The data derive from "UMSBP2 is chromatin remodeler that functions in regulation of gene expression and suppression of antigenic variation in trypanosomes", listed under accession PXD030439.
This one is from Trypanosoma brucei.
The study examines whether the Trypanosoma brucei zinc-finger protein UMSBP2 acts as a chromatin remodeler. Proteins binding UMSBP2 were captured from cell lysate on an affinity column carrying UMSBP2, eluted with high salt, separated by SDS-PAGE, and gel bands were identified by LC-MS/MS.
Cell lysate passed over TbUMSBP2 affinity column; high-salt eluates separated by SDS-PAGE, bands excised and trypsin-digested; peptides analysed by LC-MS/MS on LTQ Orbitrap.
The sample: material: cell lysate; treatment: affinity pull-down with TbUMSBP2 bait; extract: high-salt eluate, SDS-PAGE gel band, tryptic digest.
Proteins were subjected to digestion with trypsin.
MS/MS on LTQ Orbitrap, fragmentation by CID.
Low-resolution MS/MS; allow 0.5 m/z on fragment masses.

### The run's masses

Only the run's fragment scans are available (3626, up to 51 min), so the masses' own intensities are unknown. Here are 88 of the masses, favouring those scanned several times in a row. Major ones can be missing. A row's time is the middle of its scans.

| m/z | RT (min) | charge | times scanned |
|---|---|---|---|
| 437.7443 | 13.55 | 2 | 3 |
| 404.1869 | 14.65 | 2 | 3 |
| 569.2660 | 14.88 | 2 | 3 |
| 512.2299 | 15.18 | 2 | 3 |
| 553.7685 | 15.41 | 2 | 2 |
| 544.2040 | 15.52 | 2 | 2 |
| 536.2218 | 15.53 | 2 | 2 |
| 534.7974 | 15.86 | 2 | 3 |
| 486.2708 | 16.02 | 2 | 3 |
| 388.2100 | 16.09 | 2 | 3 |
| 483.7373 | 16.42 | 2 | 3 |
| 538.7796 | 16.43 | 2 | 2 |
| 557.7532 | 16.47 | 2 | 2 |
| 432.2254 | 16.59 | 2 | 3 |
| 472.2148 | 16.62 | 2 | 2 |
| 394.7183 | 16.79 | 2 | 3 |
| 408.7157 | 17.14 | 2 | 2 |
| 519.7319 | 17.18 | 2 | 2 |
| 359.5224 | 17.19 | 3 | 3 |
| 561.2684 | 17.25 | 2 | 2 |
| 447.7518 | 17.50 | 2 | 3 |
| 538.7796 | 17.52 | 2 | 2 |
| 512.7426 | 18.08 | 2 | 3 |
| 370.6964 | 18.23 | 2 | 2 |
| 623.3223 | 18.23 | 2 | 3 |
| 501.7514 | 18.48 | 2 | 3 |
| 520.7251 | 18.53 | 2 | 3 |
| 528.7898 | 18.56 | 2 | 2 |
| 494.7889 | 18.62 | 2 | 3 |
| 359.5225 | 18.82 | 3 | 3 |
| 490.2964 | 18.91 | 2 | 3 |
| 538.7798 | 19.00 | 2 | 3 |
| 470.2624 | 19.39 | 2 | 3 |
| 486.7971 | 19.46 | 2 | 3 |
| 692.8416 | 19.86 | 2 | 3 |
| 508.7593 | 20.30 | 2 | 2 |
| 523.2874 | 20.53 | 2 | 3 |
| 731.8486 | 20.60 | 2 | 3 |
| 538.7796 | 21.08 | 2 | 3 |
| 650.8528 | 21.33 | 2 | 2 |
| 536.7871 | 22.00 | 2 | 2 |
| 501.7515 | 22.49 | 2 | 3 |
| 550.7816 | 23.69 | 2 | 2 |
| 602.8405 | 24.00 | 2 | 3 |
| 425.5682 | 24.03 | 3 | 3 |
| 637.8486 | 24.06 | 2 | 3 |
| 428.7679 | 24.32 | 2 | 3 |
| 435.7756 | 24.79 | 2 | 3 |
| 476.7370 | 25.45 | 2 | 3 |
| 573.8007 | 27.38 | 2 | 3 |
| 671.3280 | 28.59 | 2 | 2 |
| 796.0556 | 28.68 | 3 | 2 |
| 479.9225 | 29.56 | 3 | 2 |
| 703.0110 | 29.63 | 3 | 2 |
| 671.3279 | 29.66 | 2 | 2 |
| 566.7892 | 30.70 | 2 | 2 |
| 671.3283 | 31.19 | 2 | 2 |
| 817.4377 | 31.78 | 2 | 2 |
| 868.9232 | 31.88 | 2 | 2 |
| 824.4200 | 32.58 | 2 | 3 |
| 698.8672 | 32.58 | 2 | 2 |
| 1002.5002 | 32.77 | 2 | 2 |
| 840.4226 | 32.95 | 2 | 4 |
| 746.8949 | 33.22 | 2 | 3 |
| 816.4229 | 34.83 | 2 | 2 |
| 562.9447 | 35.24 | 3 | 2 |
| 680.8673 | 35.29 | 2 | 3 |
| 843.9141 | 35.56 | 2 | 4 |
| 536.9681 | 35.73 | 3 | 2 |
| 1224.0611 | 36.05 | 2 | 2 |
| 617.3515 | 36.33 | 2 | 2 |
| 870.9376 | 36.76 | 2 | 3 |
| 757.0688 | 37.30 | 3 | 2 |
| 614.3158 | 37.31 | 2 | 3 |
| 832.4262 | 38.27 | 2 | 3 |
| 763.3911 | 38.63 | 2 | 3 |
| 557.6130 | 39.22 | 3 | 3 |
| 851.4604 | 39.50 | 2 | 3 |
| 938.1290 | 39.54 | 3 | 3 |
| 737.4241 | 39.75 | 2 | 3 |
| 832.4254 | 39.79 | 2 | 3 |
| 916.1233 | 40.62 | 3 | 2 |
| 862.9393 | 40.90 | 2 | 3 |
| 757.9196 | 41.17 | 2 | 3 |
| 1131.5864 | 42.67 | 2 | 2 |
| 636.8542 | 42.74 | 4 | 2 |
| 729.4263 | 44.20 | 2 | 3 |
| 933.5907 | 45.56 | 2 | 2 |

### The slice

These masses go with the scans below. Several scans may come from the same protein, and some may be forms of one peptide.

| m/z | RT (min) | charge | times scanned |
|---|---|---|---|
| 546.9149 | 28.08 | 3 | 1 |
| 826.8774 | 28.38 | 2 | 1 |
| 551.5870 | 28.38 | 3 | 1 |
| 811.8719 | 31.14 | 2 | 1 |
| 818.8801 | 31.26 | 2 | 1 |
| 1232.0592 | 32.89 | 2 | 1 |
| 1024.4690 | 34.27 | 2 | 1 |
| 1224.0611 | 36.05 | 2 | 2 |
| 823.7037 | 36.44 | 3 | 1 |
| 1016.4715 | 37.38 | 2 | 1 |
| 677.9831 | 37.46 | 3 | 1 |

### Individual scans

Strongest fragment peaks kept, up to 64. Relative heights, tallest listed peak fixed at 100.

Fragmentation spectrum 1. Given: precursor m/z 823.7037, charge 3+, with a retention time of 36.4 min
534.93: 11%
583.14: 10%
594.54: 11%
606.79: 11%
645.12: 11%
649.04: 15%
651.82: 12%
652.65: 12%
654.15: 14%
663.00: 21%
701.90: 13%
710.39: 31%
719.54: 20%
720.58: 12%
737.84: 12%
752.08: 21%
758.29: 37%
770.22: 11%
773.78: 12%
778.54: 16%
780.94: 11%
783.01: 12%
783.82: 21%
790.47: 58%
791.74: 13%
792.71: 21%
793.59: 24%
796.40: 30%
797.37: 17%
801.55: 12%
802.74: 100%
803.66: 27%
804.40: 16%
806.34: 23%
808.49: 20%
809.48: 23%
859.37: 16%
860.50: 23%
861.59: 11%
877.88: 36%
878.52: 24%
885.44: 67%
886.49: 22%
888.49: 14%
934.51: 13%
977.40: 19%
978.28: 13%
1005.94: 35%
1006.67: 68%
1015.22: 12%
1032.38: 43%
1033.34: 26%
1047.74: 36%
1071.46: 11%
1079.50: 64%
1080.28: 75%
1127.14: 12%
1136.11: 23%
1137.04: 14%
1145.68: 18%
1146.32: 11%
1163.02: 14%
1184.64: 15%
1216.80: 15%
Peptide call: unidentified

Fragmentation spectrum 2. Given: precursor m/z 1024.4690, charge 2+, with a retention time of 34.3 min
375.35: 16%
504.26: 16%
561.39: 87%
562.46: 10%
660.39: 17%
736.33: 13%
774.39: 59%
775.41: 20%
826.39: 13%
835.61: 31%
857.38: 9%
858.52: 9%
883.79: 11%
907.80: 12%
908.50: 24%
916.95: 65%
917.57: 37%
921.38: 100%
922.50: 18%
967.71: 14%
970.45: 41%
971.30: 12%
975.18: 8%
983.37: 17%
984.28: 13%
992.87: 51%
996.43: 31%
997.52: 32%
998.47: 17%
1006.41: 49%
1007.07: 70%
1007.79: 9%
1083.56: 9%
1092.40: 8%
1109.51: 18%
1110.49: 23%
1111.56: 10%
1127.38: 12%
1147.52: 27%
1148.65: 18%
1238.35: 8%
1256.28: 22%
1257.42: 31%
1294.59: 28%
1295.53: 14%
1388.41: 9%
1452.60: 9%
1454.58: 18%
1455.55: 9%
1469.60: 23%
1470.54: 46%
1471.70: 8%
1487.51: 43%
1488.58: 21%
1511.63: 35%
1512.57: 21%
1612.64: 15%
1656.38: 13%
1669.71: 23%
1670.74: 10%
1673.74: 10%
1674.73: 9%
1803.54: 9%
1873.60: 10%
Peptide call: NTYGTGC(+57.02)FLLM(+15.99)NVGEEAR
P(correct): 99%
From: Glycerol kinase, glycosomal (GK, Q9NJP9)
Assignments: y4 504.26, y5 561.39, y6 660.39, y7 774.39, y8 921.38, y10 1147.52, y11 1294.59, y12 1454.58, y13 1511.63, y14 1612.64, y15 1669.71, y15²⁺ 835.61, y16²⁺ 916.95, b10 1127.38, b12 1388.41, b13 1487.51, b15 1673.74, y15-H2O²⁺ 826.39, b7-H2O 736.33, b9-H2O 996.43, b10-H2O 1109.51, b10-NH3 1110.49, b13-H2O 1469.60, b13-NH3 1470.54, y5 13C 562.46, y7 13C 775.41, y8 13C 922.50, b10-NH3 13C 1111.56, y10 13C 1148.65, y11 13C 1295.53, y12 13C 1455.55, b13-NH3 13C 1471.70, b13 13C 1488.58, y13 13C 1512.57, y15 13C 1670.74, b15 13C 1674.73

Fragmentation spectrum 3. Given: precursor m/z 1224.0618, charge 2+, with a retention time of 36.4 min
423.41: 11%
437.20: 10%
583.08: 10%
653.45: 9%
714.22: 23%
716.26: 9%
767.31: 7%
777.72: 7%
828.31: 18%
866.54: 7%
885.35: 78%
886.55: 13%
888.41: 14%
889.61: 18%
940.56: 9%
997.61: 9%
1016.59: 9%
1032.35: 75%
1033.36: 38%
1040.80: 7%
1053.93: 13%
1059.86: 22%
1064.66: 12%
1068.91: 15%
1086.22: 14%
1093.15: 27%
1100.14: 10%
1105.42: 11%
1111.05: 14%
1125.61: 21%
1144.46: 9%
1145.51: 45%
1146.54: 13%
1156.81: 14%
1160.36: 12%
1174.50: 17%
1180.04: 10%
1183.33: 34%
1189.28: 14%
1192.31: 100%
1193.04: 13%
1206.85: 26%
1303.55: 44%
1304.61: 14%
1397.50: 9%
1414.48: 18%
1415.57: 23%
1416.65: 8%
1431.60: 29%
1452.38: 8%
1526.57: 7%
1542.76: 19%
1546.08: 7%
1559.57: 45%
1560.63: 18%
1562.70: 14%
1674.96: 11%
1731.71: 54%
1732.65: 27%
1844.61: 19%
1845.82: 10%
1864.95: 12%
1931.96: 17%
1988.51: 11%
Peptide call: TPIM(+15.99)GSIGDQQSALFGNMC(+57.02)FEK
P(correct): 99%
From: Glycerol kinase, glycosomal (GK, Q9NJP9)
Assignments: y4 583.08, y5 714.22, y6 828.31, y7 885.35, y8 1032.35, y9 1145.51, y11 1303.55, y12 1431.60, y13 1559.57, y15 1731.71, y15²⁺ 866.54, y17 1931.96, y19²⁺ 1068.91, b9 888.41, b10 1016.59, b11 1144.46, b14 1415.57, b15 1562.70, b18 1864.95, b7 or y12²⁺ 716.26, y7 13C 886.55, y8 13C 1033.36, y9 13C 1146.54, y11 13C 1304.61, b14 13C 1416.65, y13 13C 1560.63, y15 13C 1732.65

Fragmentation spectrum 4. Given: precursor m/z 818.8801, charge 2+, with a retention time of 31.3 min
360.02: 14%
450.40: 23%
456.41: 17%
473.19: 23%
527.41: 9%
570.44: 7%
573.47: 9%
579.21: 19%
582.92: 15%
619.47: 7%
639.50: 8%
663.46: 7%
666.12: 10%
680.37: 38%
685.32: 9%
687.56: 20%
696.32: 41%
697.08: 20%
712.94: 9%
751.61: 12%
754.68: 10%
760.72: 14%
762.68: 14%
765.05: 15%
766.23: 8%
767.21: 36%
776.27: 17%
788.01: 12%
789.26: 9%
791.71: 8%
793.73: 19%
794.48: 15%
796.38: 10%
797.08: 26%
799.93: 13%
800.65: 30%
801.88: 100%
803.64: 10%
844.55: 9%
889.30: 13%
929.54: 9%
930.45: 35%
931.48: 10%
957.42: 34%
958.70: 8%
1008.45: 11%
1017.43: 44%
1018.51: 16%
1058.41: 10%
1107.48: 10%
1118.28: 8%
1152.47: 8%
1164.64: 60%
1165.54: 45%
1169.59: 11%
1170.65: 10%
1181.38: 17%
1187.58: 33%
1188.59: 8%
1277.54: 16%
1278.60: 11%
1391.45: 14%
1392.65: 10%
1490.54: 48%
Peptide call: NMNLFSHITEC(+71.04)EK
P(correct): 75%
Close rivals: anything else [25%]
From: Glycerol kinase, glycosomal (GK, Q9NJP9), if the peptide is right
Assignments: y3 450.40, y4 579.21, y5 680.37, y7 930.45, y8 1017.43, y9 1164.64, y9²⁺ 582.92, y10 1277.54, y10²⁺ 639.50, y11 1391.45, y11²⁺ 696.32, b3 360.02, b4 473.19, b7 844.55, b8 957.42, b9 1058.41, b10 1187.58, b12 1490.54, y5-NH3 663.46, y6-NH3 776.27, b10-H2O 1169.59, y7 13C 931.48, y8 13C 1018.51, y9 13C 1165.54, b10-H2O 13C 1170.65, b10 13C 1188.59, y10 13C 1278.60

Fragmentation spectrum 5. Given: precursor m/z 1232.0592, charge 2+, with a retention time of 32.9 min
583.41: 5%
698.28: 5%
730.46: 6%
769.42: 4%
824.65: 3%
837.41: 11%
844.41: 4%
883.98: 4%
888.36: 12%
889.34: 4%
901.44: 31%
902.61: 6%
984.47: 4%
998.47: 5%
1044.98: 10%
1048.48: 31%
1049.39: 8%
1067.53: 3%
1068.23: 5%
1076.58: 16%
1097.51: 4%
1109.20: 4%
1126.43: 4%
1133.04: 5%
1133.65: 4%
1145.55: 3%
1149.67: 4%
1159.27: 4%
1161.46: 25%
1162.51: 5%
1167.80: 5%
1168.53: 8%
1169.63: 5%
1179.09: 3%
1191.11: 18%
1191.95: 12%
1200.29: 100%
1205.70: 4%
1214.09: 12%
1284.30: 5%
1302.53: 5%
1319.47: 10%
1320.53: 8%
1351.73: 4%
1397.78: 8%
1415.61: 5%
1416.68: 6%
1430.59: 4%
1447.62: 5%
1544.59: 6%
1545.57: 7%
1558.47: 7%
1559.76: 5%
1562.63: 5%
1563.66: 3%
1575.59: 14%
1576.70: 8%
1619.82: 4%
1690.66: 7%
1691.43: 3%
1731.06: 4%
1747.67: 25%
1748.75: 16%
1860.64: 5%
Compared with scan 3, this peptide measures about 15.99 Da heavier. Shared peaks include scan 3's b9, b14 and b15. Moved by the same mass: scan 3's y6 to 844.41, y7 to 901.44, y8 to 1048.48, y9 to 1161.46, y11 to 1319.47.
Peptide call: TPIM(+15.99)GSIGDQQSALFGNM(+15.99)C(+57.02)FEK
P(correct): 99%
From: Glycerol kinase, glycosomal (GK, Q9NJP9)
Assignments: y6 844.41, y7 901.44, y8 1048.48, y9 1161.46, y11 1319.47, y12 1447.62, y13 1575.59, y14 1690.66, y15 1747.67, y16 1860.64, y19²⁺ 1076.58, y20²⁺ 1133.04, b9 888.36, b14 1415.61, b15 1562.63, b16 1619.82, y12-NH3 1430.59, b7-H2O 698.28, b10-H2O 998.47, b11-H2O 1126.43, b14-H2O 1397.78, b15-H2O 1544.59, b15-NH3 1545.57, b9 13C 889.34, y7 13C 902.61, y8 13C 1049.39, y9 13C 1162.51, y11 13C 1320.53, b15 13C 1563.66, y13 13C 1576.70, y15 13C 1748.75

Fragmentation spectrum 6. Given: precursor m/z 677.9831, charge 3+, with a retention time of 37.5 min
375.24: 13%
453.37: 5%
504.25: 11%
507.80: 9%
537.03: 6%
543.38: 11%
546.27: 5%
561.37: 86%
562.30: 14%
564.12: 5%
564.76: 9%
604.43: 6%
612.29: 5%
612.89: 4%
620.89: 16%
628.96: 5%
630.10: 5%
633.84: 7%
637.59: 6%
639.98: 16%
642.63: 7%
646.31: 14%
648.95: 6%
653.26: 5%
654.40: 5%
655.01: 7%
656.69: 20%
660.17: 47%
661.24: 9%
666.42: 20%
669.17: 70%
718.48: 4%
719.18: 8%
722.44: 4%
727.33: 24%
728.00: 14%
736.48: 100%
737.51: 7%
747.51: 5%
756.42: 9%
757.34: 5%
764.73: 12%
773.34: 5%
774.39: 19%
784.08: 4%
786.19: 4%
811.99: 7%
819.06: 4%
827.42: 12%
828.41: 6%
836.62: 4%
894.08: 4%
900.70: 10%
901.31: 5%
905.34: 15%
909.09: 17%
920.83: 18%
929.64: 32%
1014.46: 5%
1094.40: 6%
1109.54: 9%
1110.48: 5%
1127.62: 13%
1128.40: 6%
Against scan 2, this peptide measures about 16.00 Da lighter. Shared peaks include scan 2's b10, y4, y5, y6 and y7. Shifted by that mass, divided by the ion's charge: scan 2's y8 to 905.34, y15²⁺ to 827.42, y16²⁺ to 909.09.
Peptide call: NTYGTGC(+57.02)FLLMNVGEEAR
P(correct): 99%
From: Glycerol kinase, glycosomal (GK, Q9NJP9)
Assignments: y3 375.24, y4 504.25, y5 561.37, y6 660.17, y7 774.39, y8 905.34, y11²⁺ 639.98, y15²⁺ 827.42, y16²⁺ 909.09, b8 901.31, b9 1014.46, b9²⁺ 507.80, b10 1127.62, b10²⁺ 564.76, b13²⁺ 736.48, b14²⁺ 764.73, b16²⁺ 894.08, b17²⁺ 929.64, b10-H2O 1109.54, b11-H2O²⁺ 620.89, b13-H2O²⁺ 727.33, y5 13C 562.30, y6 13C 661.24, b10-H2O 13C 1110.48

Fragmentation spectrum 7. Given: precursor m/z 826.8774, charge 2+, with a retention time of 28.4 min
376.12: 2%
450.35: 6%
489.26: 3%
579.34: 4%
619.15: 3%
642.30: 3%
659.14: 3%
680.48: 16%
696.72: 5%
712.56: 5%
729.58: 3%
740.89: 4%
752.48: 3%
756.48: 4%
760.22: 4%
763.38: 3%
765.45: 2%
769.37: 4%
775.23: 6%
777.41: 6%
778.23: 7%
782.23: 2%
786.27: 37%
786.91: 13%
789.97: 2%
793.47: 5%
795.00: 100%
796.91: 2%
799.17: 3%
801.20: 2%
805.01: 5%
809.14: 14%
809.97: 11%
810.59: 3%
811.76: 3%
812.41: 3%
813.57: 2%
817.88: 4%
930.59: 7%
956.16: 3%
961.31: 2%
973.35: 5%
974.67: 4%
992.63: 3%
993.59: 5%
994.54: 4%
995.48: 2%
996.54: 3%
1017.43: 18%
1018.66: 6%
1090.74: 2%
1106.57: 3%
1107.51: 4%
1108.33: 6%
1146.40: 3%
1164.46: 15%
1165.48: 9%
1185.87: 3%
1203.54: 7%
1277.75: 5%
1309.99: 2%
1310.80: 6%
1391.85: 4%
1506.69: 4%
Peptide call: NM(+15.99)NLFSHITEC(+71.04)EK
P(correct): 75%
Close rivals: anything else [25%]
From: Glycerol kinase, glycosomal (GK, Q9NJP9), if the peptide is right
Assignments: y3 450.35, y4 579.34, y5 680.48, y6 793.47, y7 930.59, y8 1017.43, y9 1164.46, y10 1277.75, y11 1391.85, b3 376.12, b4 489.26, b10 1203.54, b12 1506.69, y9 13C 1165.48

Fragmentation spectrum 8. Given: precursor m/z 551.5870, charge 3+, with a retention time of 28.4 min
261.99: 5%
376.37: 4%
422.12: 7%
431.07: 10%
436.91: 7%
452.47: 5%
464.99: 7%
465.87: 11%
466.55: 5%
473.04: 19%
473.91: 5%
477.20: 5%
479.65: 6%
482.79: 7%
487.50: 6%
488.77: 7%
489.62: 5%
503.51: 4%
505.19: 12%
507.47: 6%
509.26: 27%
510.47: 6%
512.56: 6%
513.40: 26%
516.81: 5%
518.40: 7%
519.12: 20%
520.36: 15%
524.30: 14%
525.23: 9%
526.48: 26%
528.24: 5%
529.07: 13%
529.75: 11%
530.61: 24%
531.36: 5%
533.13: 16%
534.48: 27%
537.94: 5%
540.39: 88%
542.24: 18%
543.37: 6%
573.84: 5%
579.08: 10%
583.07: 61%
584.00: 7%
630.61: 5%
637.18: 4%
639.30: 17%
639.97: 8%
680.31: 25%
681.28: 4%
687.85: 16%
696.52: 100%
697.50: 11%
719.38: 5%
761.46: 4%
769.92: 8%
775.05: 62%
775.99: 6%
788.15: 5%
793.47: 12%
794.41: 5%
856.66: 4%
Peptide call: NM(+15.99)NLFSHITE(+14.02)C(+57.02)EK
P(correct): 45%
Close rivals: NM(+15.99)NLFSHITEC(+57.02)E(+14.02)K [45%]
Localization is not certain.
From: Glycerol kinase, glycosomal (GK, Q9NJP9)
Assignments (best match): y4 579.08, y5 680.31, y6 793.47, y7²⁺ 465.87, y8²⁺ 509.26, y9²⁺ 583.07, y10²⁺ 639.30, y11²⁺ 696.52, y12²⁺ 769.92, b2 261.99, b7²⁺ 431.07, b9²⁺ 537.94, y5 13C 681.28, y6 13C 794.41

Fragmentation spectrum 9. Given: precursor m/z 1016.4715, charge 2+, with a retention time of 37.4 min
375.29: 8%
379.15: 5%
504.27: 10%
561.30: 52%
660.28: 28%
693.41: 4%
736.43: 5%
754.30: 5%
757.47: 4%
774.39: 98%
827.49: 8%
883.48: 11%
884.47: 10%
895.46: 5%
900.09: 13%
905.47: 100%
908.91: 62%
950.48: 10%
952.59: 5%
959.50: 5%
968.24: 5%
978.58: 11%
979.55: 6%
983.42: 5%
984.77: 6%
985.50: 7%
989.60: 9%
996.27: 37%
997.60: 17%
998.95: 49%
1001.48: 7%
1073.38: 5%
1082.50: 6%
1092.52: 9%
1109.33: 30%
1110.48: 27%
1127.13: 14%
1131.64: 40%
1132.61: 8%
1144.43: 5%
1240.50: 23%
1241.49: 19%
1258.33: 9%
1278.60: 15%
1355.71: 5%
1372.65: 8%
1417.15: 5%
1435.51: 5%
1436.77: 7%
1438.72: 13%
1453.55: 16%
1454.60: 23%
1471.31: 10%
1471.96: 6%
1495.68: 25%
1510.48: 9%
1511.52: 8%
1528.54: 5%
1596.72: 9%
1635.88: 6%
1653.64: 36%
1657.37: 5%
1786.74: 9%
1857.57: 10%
The same neutral mass as scan 6, at another charge and at about the same time. Recurring here: that scan's y3, y4, y5, y6, y7, y8, y15²⁺ and y16²⁺.
Peptide call: NTYGTGC(+57.02)FLLMNVGEEAR
P(correct): 99%
From: Glycerol kinase, glycosomal (GK, Q9NJP9)
Assignments: y3 375.29, y4 504.27, y5 561.30, y6 660.28, y7 774.39, y8 905.47, y10 1131.64, y11 1278.60, y12 1438.72, y13 1495.68, y14 1596.72, y15 1653.64, y15²⁺ 827.49, y16²⁺ 908.91, y17²⁺ 959.50, b3 379.15, b7 754.30, b12 1372.65, b16 1786.74, y7-NH3 757.47, y9-NH3 1001.48, y15-H2O 1635.88, y16-H2O²⁺ 900.09, y17-H2O²⁺ 950.48, b8-H2O 883.48, b11-H2O 1240.50, b12-NH3 1355.71, b13-NH3 1454.60, y10 13C 1132.61, b11-H2O 13C 1241.49

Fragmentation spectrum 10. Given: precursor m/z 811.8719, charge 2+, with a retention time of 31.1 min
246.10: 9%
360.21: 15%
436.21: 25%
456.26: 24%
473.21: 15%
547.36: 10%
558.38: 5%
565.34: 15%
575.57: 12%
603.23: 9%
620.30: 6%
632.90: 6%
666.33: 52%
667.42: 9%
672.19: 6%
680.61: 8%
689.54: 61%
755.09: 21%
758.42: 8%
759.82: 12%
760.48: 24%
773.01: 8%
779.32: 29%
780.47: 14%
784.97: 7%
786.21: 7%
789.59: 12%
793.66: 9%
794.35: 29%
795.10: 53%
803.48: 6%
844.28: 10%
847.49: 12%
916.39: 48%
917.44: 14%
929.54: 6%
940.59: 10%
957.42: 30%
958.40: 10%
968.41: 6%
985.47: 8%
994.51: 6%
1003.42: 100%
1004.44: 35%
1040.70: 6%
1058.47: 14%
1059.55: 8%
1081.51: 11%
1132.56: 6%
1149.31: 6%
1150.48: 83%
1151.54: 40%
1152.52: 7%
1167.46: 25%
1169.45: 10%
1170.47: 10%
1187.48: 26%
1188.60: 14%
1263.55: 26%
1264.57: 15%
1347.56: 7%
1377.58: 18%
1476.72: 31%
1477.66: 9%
Peptide call: NMNLFSHITEC(+57.02)EK
P(correct): 99%
From: Glycerol kinase, glycosomal (GK, Q9NJP9)
Assignments: y3 436.21, y4 565.34, y5 666.33, y6 779.32, y7 916.39, y8 1003.42, y9 1150.48, y10 1263.55, y11 1377.58, y11²⁺ 689.54, y12²⁺ 755.09, b2 246.10, b3 360.21, b4 473.21, b5 620.30, b7 844.28, b8 957.42, b9 1058.47, b10 1187.48, b11 1347.56, b12 1476.72, y8-H2O 985.47, y9-H2O 1132.56, b4-NH3 456.26, b5-NH3 603.23, b10-H2O 1169.45, b10-NH3 1170.47, a8 929.54, y5 13C 667.42, y6 13C 780.47, y7 13C 917.44, b8 13C 958.40, y8 13C 1004.44, b9 13C 1059.55, y9 13C 1151.54, b10 13C 1188.60, y10 13C 1264.57, b12 13C 1477.66

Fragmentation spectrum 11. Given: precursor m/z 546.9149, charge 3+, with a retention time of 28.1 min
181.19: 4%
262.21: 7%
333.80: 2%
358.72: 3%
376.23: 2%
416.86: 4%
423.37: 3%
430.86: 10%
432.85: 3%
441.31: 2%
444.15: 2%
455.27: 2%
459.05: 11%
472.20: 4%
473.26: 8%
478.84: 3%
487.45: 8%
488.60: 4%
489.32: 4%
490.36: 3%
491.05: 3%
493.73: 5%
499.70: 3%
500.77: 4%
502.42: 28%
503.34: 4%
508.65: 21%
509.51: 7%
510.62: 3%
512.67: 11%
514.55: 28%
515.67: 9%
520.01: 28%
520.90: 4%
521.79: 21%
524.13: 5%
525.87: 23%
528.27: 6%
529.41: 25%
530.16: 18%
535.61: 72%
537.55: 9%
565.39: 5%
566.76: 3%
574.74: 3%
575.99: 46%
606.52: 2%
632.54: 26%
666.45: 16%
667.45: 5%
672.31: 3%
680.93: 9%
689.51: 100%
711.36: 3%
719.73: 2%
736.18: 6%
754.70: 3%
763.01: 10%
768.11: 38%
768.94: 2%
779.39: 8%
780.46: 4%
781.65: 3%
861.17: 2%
Against scan 10, the neutral mass is about 15.99 Da heavier. Shared peaks include scan 10's y5, y6 and y11²⁺. Moved by the same mass, divided by the ion's charge: scan 10's b2 to 262.21, b3 to 376.23, b4 to 489.32, y12²⁺ to 763.01.
Peptide call: NM(+15.99)NLFSHITEC(+57.02)EK
P(correct): 99%
From: Glycerol kinase, glycosomal (GK, Q9NJP9)
Assignments: y5 666.45, y6 779.39, y7²⁺ 459.05, y8²⁺ 502.42, y9²⁺ 575.99, y10²⁺ 632.54, y11²⁺ 689.51, y12²⁺ 763.01, b2 262.21, b3 376.23, b4 489.32, b7²⁺ 430.86, b8²⁺ 487.45, b4-NH3 472.20, y5 13C 667.45, y6 13C 780.46

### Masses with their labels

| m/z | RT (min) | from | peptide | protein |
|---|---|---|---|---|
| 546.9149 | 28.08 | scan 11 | NM(+15.99)NLFSHITEC(+57.02)EK | GK |
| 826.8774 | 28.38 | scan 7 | NM(+15.99)NLFSHITEC(+71.04)EK (uncertain) | GK, if the peptide is right |
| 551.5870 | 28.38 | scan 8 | NM(+15.99)NLFSHITE(+14.02)C(+57.02)EK (site uncertain) | GK |
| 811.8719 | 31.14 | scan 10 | NMNLFSHITEC(+57.02)EK | GK |
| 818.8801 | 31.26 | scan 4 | NMNLFSHITEC(+71.04)EK (uncertain) | GK, if the peptide is right |
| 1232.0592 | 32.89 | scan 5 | TPIM(+15.99)GSIGDQQSALFGNM(+15.99)C(+57.02)FEK | GK |
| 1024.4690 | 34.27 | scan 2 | NTYGTGC(+57.02)FLLM(+15.99)NVGEEAR | GK |
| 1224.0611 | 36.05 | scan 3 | TPIM(+15.99)GSIGDQQSALFGNMC(+57.02)FEK | GK |
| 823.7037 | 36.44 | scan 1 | unknown | - |
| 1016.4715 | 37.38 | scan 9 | NTYGTGC(+57.02)FLLMNVGEEAR | GK |
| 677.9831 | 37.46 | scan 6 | NTYGTGC(+57.02)FLLMNVGEEAR | GK |

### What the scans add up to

- Scans 2, 3, 5, 6, 8, 9, 10 and 11: 3 peptides of Glycerol kinase, glycosomal (GK, Q9NJP9). These scans cover residues 246-267, 272-289 and 330-342 of its 512 residues. Scans 4 and 7 may belong here too.